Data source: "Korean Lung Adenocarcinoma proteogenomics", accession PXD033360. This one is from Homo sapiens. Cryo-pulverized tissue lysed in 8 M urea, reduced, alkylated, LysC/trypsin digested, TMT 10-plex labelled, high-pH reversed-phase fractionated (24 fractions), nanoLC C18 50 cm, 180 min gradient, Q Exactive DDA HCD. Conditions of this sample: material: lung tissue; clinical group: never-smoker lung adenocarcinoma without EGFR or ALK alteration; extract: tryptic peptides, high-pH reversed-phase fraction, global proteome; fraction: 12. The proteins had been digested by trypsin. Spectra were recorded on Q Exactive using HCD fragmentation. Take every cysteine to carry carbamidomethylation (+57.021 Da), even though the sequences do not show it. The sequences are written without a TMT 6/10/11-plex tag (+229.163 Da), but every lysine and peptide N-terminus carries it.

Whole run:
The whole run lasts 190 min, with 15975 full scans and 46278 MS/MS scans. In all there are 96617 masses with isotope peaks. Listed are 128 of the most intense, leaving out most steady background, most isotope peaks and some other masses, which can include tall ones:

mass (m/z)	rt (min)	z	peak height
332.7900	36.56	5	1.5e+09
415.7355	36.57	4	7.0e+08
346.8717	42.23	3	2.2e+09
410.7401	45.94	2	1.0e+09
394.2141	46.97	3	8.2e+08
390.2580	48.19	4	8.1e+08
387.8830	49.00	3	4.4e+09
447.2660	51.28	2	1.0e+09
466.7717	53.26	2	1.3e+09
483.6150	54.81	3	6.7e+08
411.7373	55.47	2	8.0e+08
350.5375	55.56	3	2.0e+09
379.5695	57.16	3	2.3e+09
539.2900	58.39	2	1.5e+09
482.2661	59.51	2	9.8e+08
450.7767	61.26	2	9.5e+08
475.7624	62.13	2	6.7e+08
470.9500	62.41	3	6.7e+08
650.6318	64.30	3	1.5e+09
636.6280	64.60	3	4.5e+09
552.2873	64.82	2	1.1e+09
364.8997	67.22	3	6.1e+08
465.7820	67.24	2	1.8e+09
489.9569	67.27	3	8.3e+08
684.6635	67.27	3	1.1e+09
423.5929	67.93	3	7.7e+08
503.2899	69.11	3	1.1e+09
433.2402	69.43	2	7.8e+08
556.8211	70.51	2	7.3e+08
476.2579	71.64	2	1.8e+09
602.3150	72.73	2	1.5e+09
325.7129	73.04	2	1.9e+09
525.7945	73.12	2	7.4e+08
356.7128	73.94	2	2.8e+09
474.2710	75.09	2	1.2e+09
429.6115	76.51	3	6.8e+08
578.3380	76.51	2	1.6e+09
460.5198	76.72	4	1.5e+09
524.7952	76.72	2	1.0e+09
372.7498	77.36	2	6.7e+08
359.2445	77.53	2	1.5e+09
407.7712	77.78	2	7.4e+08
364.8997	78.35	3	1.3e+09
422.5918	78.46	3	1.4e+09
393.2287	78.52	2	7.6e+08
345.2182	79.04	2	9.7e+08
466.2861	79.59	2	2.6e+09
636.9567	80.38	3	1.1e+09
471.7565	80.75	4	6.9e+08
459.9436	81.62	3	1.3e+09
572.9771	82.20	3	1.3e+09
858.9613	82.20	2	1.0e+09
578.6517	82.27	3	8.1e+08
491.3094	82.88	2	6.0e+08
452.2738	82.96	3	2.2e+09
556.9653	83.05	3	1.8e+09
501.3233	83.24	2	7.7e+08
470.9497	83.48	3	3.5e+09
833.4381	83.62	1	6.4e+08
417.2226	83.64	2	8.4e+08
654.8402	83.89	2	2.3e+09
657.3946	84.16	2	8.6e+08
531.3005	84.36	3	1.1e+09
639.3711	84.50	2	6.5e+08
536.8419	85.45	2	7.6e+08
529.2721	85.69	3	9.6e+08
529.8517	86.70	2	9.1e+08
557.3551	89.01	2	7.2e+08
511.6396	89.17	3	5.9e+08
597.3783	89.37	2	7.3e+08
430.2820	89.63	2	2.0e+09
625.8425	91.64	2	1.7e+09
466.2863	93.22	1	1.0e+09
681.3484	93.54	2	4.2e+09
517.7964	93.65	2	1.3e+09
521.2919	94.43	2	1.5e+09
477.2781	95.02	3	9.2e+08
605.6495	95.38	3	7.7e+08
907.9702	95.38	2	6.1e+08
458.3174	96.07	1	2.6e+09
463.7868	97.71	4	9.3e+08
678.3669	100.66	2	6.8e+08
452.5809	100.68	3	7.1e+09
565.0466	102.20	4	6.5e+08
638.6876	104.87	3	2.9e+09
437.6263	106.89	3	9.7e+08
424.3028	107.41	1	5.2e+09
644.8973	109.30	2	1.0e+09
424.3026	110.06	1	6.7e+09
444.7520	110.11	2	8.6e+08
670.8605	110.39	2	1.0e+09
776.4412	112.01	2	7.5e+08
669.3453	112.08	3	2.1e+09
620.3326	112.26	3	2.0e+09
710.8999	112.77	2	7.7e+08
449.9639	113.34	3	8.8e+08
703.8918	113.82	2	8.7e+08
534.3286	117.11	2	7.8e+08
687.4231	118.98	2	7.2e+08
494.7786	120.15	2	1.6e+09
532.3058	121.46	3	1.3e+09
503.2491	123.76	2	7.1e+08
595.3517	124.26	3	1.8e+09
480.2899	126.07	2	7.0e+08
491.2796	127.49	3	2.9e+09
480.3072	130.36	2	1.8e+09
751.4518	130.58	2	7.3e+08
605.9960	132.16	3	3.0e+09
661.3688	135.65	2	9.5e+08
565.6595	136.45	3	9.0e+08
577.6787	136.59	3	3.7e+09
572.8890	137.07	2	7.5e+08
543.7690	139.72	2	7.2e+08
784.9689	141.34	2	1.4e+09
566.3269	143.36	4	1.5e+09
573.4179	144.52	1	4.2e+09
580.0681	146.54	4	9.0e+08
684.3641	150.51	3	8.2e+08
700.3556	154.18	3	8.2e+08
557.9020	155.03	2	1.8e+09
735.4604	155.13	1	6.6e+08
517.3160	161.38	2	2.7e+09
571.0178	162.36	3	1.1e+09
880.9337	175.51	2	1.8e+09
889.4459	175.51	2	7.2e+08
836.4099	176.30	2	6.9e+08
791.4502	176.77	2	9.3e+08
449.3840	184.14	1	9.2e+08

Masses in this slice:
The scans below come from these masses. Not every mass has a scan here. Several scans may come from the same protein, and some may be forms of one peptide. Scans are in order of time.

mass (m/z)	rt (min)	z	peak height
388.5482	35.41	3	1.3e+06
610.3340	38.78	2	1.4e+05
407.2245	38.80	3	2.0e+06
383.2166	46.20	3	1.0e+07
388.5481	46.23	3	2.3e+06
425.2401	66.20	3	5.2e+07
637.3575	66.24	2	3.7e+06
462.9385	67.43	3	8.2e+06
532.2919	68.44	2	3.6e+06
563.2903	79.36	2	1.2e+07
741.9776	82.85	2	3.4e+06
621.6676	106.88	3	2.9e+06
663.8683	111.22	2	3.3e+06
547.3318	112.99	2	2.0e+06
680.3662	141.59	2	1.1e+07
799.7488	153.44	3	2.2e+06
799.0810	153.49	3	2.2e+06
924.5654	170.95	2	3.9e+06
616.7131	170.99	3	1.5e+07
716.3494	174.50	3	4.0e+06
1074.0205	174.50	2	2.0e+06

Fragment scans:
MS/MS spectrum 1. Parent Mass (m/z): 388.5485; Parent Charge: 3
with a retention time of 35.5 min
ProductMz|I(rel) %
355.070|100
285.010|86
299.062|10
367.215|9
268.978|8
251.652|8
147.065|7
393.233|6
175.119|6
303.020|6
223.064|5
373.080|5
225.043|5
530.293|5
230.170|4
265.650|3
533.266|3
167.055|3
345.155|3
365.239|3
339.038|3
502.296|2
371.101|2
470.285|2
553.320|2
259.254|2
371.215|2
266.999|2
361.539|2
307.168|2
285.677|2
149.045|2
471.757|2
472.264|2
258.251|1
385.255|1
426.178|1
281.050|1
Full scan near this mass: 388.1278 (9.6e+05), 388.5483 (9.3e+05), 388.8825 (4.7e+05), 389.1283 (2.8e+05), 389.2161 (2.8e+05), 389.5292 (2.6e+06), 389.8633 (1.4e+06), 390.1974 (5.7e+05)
Interpretation: YHM(ox)VGRR [0.90]
Source protein: Transforming growth factor-beta-induced protein ig-h3 (TGFBI, Q15582)
Peak labels: 175.119 y1 | 230.170 cleaved tag | 265.650 b2^2 | 365.239 a1 | 367.215 parent-CH4SO^3 | 371.215 y3-NH3 | 393.233 b1 | 470.285 y4-NH3 | 502.296 a2 | 530.293 b2

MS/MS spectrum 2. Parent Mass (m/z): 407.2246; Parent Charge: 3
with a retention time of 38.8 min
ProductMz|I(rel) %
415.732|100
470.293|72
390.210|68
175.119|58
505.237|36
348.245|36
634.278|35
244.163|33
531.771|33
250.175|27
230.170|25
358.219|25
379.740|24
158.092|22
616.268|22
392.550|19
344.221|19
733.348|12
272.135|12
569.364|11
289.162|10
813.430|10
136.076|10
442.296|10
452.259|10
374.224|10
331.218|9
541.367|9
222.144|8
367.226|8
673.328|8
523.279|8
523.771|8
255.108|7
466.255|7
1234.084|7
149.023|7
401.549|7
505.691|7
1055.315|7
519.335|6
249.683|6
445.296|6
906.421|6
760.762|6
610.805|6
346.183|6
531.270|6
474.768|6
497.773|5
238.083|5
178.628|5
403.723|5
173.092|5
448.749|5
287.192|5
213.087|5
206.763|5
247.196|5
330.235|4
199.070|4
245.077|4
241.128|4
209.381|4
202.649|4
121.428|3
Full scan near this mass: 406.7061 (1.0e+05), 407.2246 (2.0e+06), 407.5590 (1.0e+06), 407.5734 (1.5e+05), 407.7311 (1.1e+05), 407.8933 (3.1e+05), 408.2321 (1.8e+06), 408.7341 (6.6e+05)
Interpretation: TRVEDTNR [0.99]
Source protein: Periplakin (PPL, O60437)
Peak labels: 158.092 y1-NH3 | 175.119 y1 | 230.170 cleaved tag | 244.163 b2^2 | 245.077 int ED | 272.135 y2-NH3 | 289.162 y2 | 331.218 b1 | 358.219 b4^2 | 390.210 y3 | 401.549 parent-NH3^3 | 415.732 b5^2 | 466.255 b6^2 | 470.293 b2-NH3 | 505.237 y4 | 523.279 b7^2 | 569.364 b3-NH3 | 616.268 y5-H2O | 634.278 y5 | 733.348 y6 | 813.430 b5-NH3

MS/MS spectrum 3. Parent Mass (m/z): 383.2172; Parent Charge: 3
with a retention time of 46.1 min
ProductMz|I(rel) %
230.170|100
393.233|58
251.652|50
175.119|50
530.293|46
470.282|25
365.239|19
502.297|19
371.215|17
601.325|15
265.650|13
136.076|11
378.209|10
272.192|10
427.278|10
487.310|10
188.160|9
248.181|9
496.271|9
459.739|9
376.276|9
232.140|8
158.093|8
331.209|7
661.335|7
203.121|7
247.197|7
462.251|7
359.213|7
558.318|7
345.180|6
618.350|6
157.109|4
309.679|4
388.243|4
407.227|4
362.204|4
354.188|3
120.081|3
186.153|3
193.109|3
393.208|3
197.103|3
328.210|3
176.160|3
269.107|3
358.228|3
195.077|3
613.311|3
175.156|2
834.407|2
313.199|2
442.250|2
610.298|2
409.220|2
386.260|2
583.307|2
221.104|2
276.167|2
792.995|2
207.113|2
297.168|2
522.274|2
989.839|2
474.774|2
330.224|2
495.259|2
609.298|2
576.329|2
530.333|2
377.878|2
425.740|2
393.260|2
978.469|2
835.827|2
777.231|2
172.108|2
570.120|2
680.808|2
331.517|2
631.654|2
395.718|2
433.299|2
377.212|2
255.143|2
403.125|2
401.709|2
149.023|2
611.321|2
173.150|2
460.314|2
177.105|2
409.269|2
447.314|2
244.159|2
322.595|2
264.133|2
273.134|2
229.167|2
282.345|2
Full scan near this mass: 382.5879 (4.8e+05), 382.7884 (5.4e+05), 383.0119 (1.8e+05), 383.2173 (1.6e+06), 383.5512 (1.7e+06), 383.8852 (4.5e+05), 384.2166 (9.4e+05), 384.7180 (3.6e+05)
Against scan 1, the neutral mass is about 15.99 Da lighter. Recurring here: that scan's b1, b2, b2^2 and y1.
Interpretation: YHMVGRR [0.99]
Source protein: Transforming growth factor-beta-induced protein ig-h3 (TGFBI, Q15582)
Peak labels: 136.076 Y immonium | 157.109 y1-H2O | 158.093 y1-NH3 | 175.119 y1 | 230.170 cleaved tag | 244.159 y4^2 | 265.650 b2^2 | 269.107 int HM | 309.679 y5^2 | 313.199 int VGR | 365.239 a1 | 371.215 y3-NH3 | 377.212 parent-H2O^3 | 378.209 y6^2 | 388.243 y3 | 393.233 b1 | 409.220 b5^2 | 470.282 y4-NH3 | 487.310 y4 | 502.297 a2 | 530.293 b2 | 601.325 y5-NH3 | 618.350 y5 | 661.335 b3

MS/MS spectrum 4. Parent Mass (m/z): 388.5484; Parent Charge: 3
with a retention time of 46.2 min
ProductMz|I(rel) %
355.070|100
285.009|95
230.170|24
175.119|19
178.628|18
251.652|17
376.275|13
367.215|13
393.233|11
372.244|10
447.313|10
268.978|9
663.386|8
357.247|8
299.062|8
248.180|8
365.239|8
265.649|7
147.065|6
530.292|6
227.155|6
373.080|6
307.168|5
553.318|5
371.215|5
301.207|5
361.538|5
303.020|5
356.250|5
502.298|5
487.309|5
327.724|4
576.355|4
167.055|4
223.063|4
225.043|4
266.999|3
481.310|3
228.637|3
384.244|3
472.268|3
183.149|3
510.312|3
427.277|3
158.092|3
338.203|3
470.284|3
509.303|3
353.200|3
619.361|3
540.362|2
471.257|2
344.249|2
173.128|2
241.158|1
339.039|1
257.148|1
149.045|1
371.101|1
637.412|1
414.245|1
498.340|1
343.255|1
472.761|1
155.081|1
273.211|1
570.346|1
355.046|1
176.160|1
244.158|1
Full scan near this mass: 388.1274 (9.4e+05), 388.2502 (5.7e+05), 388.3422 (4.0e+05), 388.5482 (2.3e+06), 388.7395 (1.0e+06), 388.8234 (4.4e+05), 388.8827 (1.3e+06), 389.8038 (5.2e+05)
The same precursor as scan 1, but 11 min later. Recurring here: scan 1's b1, b2, b2^2 and y1.
Interpretation: YHM(ox)VGRR [0.90]
Source protein: Transforming growth factor-beta-induced protein ig-h3 (TGFBI, Q15582)
Peak labels: 158.092 y1-NH3 | 175.119 y1 | 230.170 cleaved tag | 244.158 y4^2 | 265.649 b2^2 | 365.239 a1 | 367.215 parent-CH4SO^3 | 371.215 y3-NH3 | 393.233 b1 | 470.284 y4-NH3 | 487.309 y4 | 502.298 a2 | 530.292 b2 | 570.346 y5-CH4SO

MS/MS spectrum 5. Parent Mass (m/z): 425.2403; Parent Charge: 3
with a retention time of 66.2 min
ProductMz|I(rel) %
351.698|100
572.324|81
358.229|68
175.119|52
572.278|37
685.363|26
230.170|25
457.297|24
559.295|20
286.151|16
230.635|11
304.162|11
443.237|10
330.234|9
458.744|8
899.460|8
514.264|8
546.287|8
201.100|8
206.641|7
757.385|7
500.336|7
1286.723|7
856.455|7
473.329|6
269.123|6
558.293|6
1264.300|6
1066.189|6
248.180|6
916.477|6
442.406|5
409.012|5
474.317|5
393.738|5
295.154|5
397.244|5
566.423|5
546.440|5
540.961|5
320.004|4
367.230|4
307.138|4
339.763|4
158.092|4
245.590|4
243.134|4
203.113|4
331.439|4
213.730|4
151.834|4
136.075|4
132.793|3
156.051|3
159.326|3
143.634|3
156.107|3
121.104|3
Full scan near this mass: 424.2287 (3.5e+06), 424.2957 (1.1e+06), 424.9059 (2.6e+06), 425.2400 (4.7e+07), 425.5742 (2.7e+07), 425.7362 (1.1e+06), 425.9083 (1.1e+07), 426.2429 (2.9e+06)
Interpretation: QVDLERER [0.99]
Source protein: Periplakin (PPL, O60437)
Peak labels: 158.092 y1-NH3 | 175.119 y1 | 230.170 cleaved tag | 230.635 y3^2 | 243.134 int LE | 286.151 y2-H2O | 295.154 y4^2 | 304.162 y2 | 330.234 a1 | 351.698 y5^2 | 358.229 b1 | 443.237 y3-NH3 | 457.297 b2 | 458.744 y7^2 | 514.264 int DLER | 572.278 y4-NH3 | 572.324 b3 | 685.363 y5-NH3 | 899.460 y7-NH3 | 916.477 y7

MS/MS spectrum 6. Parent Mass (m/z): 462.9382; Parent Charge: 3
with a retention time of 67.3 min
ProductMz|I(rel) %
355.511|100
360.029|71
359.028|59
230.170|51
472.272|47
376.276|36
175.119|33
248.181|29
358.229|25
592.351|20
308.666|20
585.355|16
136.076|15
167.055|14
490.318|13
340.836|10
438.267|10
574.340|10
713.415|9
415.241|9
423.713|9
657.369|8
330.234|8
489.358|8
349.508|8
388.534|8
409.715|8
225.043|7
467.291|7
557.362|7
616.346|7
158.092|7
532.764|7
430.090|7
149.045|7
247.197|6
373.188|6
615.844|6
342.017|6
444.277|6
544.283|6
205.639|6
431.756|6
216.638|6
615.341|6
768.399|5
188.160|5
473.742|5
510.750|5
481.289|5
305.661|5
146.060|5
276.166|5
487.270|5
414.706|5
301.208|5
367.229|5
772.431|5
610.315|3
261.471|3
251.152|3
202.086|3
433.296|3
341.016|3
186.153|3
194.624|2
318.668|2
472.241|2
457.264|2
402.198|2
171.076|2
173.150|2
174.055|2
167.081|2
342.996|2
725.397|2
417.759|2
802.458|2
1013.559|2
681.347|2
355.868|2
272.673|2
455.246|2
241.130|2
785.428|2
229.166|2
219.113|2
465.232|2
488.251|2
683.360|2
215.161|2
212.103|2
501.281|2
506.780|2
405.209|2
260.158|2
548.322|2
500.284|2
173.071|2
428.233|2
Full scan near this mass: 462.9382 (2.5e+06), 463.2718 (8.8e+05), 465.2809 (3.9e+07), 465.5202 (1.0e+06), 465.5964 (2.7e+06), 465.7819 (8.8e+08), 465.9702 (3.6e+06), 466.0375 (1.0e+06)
Interpretation: QNLQLETRR [0.98]
Source protein: Periplakin (PPL, O60437)
Peak labels: 158.092 y1-NH3 | 175.119 y1 | 216.638 y3^2 | 230.170 cleaved tag | 330.234 a1 | 358.229 b1 | 415.241 y3-NH3 | 444.277 a2 | 455.246 b2-NH3 | 457.264 parent-NH3^3 | 472.241 int QLET | 472.272 b2 | 500.284 int LETR | 506.780 y8-NH3^2 | 544.283 y4-NH3 | 557.362 a3 | 585.355 b3 | 657.369 y5-NH3 | 713.415 b4 | 785.428 y6-NH3 | 802.458 y6

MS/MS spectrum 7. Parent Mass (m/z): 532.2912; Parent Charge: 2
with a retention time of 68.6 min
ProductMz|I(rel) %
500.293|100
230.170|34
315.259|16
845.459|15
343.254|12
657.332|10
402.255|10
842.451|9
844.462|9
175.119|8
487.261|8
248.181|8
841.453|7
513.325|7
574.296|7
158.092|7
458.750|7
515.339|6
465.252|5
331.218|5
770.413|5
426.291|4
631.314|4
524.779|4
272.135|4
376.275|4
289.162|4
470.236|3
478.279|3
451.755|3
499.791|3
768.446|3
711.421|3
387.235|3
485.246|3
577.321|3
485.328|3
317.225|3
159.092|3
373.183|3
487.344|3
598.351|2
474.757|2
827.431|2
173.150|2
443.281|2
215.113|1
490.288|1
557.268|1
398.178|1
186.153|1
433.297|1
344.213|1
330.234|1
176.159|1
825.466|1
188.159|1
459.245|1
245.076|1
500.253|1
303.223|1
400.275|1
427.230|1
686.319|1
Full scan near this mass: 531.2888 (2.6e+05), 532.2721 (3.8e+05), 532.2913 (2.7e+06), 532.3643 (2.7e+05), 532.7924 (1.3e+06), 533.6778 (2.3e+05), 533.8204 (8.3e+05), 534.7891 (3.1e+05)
Interpretation: LM(ox)SPTGGR [0.98]
Source protein: Protein transport protein Sec24A (SEC24A, O95486) (or a close relative)
Peak labels: 158.092 y1-NH3 | 175.119 y1 | 215.113 y2-NH3 | 230.170 cleaved tag | 272.135 y3-NH3 | 289.162 y3 | 315.259 a1 | 343.254 b1 | 373.183 y4-NH3 | 426.291 b2-CH4SO | 470.236 y5-NH3 | 487.261 y5 | 490.288 b2 | 500.293 parent-CH4SO^2 | 513.325 b3-CH4SO | 557.268 y6-NH3 | 574.296 y6 | 577.321 b3 | 657.332 y7-CH4SO | 711.421 b5-CH4SO | 768.446 b6-CH4SO | 825.466 b7-CH4SO

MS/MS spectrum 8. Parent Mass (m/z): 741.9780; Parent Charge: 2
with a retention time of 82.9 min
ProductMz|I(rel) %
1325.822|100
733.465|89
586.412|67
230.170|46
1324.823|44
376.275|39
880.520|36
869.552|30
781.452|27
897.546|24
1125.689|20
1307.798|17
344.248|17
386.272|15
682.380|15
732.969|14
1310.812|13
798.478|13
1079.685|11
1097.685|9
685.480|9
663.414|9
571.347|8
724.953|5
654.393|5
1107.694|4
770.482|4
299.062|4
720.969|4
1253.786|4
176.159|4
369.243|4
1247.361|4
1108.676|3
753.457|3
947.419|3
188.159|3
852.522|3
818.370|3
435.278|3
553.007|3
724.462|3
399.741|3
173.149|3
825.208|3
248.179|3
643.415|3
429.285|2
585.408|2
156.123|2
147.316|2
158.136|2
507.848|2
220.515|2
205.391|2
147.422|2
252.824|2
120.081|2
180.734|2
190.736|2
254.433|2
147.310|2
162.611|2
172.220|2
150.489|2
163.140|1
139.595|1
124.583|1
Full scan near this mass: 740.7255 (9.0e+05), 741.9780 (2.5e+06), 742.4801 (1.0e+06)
Interpretation: RGQQVVPLK [0.95]
Source protein: Periplakin (PPL, O60437)
Peak labels: 230.170 cleaved tag | 376.275 y1 | 386.272 b1 | 399.741 b5^2 | 571.347 b3 | 586.412 y3 | 682.380 b4-NH3 | 685.480 y4 | 732.969 parent-H2O^2 | 733.465 parent-NH3^2 | 770.482 a5 | 781.452 b5-NH3 | 798.478 b5 | 869.552 a6 | 880.520 b6-NH3 | 897.546 b6 | 1097.685 y8

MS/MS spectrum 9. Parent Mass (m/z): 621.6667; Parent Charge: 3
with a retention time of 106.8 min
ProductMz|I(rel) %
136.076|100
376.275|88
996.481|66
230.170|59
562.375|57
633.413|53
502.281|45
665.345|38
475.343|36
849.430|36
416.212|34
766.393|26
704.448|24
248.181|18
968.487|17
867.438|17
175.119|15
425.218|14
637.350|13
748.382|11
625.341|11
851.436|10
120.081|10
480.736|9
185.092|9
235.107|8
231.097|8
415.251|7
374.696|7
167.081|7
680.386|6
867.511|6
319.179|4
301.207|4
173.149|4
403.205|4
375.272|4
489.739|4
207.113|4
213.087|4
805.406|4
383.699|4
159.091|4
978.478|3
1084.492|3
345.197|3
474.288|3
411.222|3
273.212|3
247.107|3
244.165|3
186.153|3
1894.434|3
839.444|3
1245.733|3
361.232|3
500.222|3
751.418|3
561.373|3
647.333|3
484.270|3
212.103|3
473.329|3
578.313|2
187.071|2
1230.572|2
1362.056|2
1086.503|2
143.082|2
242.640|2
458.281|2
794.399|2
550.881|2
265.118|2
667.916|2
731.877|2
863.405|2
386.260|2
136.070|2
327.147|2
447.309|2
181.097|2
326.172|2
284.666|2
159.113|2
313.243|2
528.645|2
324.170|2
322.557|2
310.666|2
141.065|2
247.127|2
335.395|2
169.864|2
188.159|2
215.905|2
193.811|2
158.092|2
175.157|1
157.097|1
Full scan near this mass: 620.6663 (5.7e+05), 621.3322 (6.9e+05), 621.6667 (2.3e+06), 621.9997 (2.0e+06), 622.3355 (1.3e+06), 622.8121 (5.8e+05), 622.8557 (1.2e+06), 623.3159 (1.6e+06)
Interpretation: ANSYTTEYAASVK [0.99]
Source protein: Immunoglobulin heavy variable 3-72 (IGHV3-72, A0A0B4J1Y9)
Peak labels: 136.076 Y immonium | 143.082 int AA | 207.113 int YA-CO | 213.087 int TE-H2O | 230.170 cleaved tag | 231.097 int TE | 235.107 int YA | 247.107 int YT-H2O | 265.118 int YT | 273.212 a1 | 301.207 b1 | 376.275 y1 | 415.251 b2 | 474.288 a3 | 475.343 y2 | 484.270 b3-H2O | 502.281 b3 | 562.375 y3 | 633.413 y4 | 637.350 a4 | 647.333 b4-H2O | 665.345 b4 | 704.448 y5 | 748.382 b5-H2O | 766.393 b5 | 839.444 a6 | 849.430 b6-H2O | 867.438 b6 | 867.511 y6 | 968.487 a7 | 978.478 b7-H2O | 996.481 b7 | 1230.572 b9

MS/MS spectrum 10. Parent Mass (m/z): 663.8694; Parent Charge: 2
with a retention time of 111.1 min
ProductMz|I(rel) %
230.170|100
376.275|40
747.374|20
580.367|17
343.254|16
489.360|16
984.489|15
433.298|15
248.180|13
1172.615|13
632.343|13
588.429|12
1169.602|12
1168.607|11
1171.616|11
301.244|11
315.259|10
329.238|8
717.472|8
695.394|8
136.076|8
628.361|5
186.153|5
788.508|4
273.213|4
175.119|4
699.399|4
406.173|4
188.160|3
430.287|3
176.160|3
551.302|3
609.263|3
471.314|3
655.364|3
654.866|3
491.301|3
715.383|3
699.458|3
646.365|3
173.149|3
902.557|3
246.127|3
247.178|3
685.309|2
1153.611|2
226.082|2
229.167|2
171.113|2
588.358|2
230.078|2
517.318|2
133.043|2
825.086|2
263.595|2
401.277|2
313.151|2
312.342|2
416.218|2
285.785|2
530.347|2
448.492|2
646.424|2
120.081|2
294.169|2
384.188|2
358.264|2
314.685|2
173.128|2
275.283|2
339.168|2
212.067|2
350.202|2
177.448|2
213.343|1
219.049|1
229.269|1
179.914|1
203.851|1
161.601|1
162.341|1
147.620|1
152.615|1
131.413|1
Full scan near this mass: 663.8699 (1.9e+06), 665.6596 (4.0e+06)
Interpretation: ISSDDFGK [0.99]
Source protein: AP-4 complex subunit epsilon-1 (AP4E1, Q9UPM8)
Peak labels: 120.081 F immonium | 230.170 cleaved tag | 315.259 a1 | 343.254 b1 | 358.264 y1-H2O | 376.275 y1 | 430.287 b2 | 433.298 y2 | 517.318 b3 | 580.367 y3 | 632.343 b4 | 654.866 parent-H2O^2 | 655.364 parent-H2O^2 13C | 695.394 y4 | 747.374 b5 | 984.489 y7

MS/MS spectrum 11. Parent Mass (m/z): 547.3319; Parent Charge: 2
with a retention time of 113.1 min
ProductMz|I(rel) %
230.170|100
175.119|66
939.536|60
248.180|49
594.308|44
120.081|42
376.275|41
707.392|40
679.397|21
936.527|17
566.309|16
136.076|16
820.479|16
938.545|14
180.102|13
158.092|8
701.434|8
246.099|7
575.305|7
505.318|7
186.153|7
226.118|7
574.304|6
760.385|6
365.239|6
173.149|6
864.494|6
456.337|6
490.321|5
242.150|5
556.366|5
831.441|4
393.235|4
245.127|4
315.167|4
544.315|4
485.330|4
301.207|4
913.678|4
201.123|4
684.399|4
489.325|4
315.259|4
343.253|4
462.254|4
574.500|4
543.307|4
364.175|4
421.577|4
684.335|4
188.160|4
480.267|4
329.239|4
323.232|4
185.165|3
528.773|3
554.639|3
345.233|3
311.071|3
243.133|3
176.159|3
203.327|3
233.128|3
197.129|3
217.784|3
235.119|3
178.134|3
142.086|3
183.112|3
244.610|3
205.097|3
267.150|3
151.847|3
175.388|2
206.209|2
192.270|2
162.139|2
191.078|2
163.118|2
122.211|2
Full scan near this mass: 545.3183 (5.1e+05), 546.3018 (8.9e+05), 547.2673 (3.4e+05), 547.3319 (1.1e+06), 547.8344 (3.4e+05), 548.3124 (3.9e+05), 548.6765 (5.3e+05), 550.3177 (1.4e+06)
Interpretation: YSNLLVR [0.60]
Source protein: Terminal nucleotidyltransferase 5C (TENT5C, Q5VWP2), if the peptide is right
Peak labels: 136.076 Y immonium | 158.092 y1-NH3 | 175.119 y1 | 230.170 cleaved tag | 315.167 int SNL | 365.239 a1 | 393.235 b1 | 462.254 b2-H2O | 480.267 b2 | 566.309 a3 | 594.308 b3 | 679.397 a4 | 684.399 y6-NH3 | 701.434 y6 | 707.392 b4 | 820.479 b5

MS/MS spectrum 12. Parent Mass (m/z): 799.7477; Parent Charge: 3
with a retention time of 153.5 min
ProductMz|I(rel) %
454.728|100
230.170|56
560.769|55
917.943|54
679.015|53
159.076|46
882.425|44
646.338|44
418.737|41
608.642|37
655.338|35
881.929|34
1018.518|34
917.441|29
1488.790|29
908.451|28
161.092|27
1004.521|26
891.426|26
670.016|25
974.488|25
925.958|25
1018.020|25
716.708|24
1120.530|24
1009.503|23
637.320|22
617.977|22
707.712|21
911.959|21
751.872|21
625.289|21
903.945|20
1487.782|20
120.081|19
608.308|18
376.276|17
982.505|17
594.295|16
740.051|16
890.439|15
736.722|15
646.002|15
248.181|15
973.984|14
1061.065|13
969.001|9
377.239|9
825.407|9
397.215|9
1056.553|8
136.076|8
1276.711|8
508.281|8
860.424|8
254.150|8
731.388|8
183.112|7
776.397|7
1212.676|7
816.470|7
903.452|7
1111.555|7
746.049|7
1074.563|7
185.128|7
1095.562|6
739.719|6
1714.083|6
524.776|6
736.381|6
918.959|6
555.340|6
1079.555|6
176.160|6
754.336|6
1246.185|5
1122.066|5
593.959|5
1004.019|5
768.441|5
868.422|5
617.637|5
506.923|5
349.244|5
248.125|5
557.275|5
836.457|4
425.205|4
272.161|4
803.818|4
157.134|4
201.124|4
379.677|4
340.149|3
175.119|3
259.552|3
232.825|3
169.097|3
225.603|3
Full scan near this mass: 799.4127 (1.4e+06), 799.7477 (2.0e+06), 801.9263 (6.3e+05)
Interpretation: FMERDPDELRFNAIALSAA via the M+2 peak [0.99]
Source protein: Ubiquitin carboxyl-terminal hydrolase isozyme L3 (UCHL3, P15374)
Peak labels: 120.081 F immonium | 161.092 y2 | 230.170 cleaved tag | 248.125 y3 | 254.150 int ALS-H2O | 272.161 int ALS | 349.244 a1 | 377.239 b1 | 397.215 b4^2 | 454.728 b5^2 | 508.281 b2 | 560.769 b7^2 | 625.289 b8^2 | 637.320 b3 | 776.397 b4-NH3 | 881.929 b12-NH3^2 | 882.425 b12-NH3^2 13C | 890.439 b12^2 | 891.426 b5-NH3 | 908.451 b5 | 917.441 b13-NH3^2 | 917.943 b13-NH3^2 13C | 925.958 b13^2 | 973.984 b14-NH3^2 | 974.488 b14-NH3^2 13C | 982.505 b14^2 | 1009.503 b15-NH3^2 | 1018.020 b15^2 | 1018.518 b15^2 13C | 1074.563 b16^2 | 1120.530 b7 | 1487.782 y14 | 1488.790 y14 13C

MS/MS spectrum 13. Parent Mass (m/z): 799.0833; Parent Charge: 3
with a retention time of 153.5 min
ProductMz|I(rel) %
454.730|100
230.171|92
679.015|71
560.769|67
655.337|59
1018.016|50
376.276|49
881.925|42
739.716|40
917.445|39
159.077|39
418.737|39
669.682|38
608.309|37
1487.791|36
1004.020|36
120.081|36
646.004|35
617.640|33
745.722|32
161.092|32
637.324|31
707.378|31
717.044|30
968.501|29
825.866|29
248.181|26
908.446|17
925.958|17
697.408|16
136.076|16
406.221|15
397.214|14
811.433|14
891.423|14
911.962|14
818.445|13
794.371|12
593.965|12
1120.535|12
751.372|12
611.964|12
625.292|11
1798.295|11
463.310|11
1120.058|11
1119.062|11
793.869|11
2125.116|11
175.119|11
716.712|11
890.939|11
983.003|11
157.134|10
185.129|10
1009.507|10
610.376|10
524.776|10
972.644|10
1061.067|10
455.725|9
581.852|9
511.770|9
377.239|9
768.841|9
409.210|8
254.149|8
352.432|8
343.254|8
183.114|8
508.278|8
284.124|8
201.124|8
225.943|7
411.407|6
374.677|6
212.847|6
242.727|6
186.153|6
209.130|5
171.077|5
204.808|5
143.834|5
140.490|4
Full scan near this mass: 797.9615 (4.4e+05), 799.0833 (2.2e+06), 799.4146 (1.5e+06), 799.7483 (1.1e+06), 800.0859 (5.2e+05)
Interpretation: FMERDPDELRFNAIALSAA [0.99]
Source protein: Ubiquitin carboxyl-terminal hydrolase isozyme L3 (UCHL3, P15374)
Peak labels: 120.081 F immonium | 161.092 y2 | 230.171 cleaved tag | 377.239 b1 | 397.214 b4^2 | 454.730 b5^2 | 508.278 b2 | 560.769 b7^2 | 625.292 b8^2 | 637.324 b3 | 751.372 b10-NH3^2 | 881.925 b12-NH3^2 | 891.423 b5-NH3 | 908.446 b5 | 917.445 b13-NH3^2 | 925.958 b13^2 | 1009.507 b15-NH3^2 | 1018.016 b15^2 | 1120.535 b7 | 1487.791 y14

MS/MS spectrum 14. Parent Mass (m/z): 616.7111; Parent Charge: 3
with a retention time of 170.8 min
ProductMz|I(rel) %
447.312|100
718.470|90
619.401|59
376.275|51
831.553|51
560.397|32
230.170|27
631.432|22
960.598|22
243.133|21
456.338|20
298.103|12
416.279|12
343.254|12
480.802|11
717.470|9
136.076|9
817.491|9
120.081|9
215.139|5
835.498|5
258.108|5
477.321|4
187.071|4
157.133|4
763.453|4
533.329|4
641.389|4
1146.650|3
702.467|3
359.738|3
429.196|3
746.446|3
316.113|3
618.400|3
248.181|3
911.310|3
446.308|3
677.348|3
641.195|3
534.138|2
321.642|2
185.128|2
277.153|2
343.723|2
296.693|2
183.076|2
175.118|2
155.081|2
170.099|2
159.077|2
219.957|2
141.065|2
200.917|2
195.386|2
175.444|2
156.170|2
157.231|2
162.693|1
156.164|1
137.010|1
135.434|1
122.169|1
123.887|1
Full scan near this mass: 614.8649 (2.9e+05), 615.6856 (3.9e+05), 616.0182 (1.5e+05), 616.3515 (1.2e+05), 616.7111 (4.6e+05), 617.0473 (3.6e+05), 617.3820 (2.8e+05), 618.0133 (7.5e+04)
Interpretation: LLYVLEADAAIAK [0.99]
Source protein: Periplakin (PPL, O60437)
Peak labels: 136.076 Y immonium | 157.133 int AI-CO | 159.077 int AD-CO | 185.128 int AI | 187.071 int AD | 215.139 int LE-CO | 230.170 cleaved tag | 243.133 int LE | 258.108 int ADA | 277.153 int LY | 298.103 int EAD-H2O | 316.113 int EAD | 343.254 b1 | 376.275 y1 | 429.196 int LEAD | 447.312 y2 | 456.338 b2 | 560.397 y3 | 619.401 b3 | 631.432 y4 | 702.467 y5 | 718.470 b4 | 817.491 y6 | 831.553 b5 | 960.598 b6 | 1146.650 b8

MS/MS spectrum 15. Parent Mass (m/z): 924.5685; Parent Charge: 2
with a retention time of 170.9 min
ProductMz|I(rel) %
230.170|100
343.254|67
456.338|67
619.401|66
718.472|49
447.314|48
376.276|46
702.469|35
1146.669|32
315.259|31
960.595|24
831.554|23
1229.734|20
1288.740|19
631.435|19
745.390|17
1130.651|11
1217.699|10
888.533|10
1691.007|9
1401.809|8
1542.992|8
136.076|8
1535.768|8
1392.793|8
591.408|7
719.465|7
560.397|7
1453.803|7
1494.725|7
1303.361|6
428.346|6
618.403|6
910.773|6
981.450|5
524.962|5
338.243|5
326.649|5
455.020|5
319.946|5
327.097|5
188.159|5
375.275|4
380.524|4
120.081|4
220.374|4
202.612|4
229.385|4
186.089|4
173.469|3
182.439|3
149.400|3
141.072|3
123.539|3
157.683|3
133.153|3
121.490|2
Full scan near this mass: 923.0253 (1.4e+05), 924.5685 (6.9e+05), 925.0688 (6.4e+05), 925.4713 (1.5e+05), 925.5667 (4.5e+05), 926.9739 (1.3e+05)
Same neutral mass as scan 14, at another charge and at about the same time. The peaks in common include scan 14's b5, b6, b8, y1, y2, y3, y4 and y5.
Interpretation: LLYVLEADAAIAK [0.99]
Source protein: Periplakin (PPL, O60437)
Peak labels: 136.076 Y immonium | 230.170 cleaved tag | 315.259 a1 | 343.254 b1 | 376.276 y1 | 428.346 a2 | 447.314 y2 | 456.338 b2 | 560.397 y3 | 591.408 a3 | 619.401 b3 | 631.435 y4 | 702.469 y5 | 718.472 b4 | 831.554 b5 | 888.533 y7 | 960.595 b6 | 1130.651 y9 | 1146.669 b8 | 1217.699 b9 | 1229.734 y10 | 1288.740 b10 | 1392.793 y11 | 1401.809 b11

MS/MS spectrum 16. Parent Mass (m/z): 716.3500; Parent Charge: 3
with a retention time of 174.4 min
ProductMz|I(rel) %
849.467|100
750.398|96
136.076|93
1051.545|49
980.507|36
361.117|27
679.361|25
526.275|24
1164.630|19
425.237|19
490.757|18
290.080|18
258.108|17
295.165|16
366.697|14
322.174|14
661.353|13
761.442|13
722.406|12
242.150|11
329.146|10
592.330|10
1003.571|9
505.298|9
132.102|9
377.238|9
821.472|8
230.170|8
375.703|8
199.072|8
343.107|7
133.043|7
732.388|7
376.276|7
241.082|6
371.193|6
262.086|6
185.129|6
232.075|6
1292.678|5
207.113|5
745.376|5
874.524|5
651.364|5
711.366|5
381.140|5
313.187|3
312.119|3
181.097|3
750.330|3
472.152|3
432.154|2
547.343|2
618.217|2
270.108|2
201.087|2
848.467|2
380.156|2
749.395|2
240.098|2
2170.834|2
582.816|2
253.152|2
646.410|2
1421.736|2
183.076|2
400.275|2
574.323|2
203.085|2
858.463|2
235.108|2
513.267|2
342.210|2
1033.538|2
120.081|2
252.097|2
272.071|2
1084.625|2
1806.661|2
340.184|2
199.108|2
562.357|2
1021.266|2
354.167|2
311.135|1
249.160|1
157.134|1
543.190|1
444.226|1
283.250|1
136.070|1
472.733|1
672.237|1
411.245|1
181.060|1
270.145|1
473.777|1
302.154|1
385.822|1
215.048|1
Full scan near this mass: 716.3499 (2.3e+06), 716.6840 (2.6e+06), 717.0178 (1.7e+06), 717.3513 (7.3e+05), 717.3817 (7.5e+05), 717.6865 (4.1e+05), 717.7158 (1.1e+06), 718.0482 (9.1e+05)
Interpretation: FQSSAVMALQEACEAYL [0.99]
Source protein: Histone H3.1 (H3C1, P68431)
Peak labels: 120.081 F immonium | 132.102 y1 | 133.043 C(cam) immonium | 136.076 Y immonium | 157.134 int AL-CO | 183.076 int EA-H2O | 185.129 int AL | 201.087 int EA | 203.085 int MA | 207.113 int AY-CO | 230.170 cleaved tag | 232.075 int AC | 235.108 int AY | 240.098 int QE-H2O | 242.150 int LQ | 258.108 int QE | 262.086 int CE-CO | 272.071 int CE-H2O | 290.080 int CE | 295.165 y2 | 302.154 int AVM | 311.135 int QEA-H2O | 313.187 int ALQ | 329.146 int QEA | 343.107 int EAC-H2O | 361.117 int EAC | 371.193 int LQE | 377.238 b1 | 432.154 int ACEA | 444.226 int MALQ | 505.298 b2 | 574.323 b3-H2O | 592.330 b3 | 651.364 a4 | 661.353 b4-H2O | 679.361 b4 | 722.406 a5 | 732.388 b5-H2O | 750.398 b5 | 821.472 a6 | 849.467 b6 | 980.507 b7 | 1033.538 b8-H2O | 1051.545 b8 | 1164.630 b9 | 1292.678 b10 | 1421.736 b11

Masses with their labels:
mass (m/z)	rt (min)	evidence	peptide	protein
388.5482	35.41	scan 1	YHM(ox)VGRR	TGFBI
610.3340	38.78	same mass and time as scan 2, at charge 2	TRVEDTNR	PPL
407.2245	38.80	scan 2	TRVEDTNR	PPL
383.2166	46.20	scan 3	YHMVGRR	TGFBI
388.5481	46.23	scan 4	YHM(ox)VGRR	TGFBI
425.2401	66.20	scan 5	QVDLERER	PPL
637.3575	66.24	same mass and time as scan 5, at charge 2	QVDLERER	PPL
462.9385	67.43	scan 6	QNLQLETRR	PPL
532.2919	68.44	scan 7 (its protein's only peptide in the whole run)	LM(ox)SPTGGR	SEC24A (or a close relative) (rests on one peptide)
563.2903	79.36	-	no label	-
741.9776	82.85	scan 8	RGQQVVPLK	PPL
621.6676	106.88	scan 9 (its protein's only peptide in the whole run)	ANSYTTEYAASVK	IGHV3-72 (rests on one peptide)
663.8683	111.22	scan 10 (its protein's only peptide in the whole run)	ISSDDFGK	AP4E1 (rests on one peptide)
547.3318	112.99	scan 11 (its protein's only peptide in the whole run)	YSNLLVR (uncertain)	TENT5C, if the peptide is right (rests on one peptide)
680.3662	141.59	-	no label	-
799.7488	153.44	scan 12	FMERDPDELRFNAIALSAA via the M+2 peak	UCHL3
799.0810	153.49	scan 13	FMERDPDELRFNAIALSAA	UCHL3
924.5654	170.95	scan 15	LLYVLEADAAIAK	PPL
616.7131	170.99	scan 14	LLYVLEADAAIAK	PPL
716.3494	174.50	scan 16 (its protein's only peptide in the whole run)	FQSSAVMALQEACEAYL	H3C1 (rests on one peptide)
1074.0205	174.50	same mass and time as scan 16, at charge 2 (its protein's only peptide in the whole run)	FQSSAVMALQEACEAYL	H3C1 (rests on one peptide)

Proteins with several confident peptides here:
- Scans 2, 5, 6, 8, 14 and 15: 5 peptides of Periplakin (PPL, O60437). These scans cover residues 81-93, 384-392, 588-595, 1322-1329 and 1573-1581 of its 1756 residues.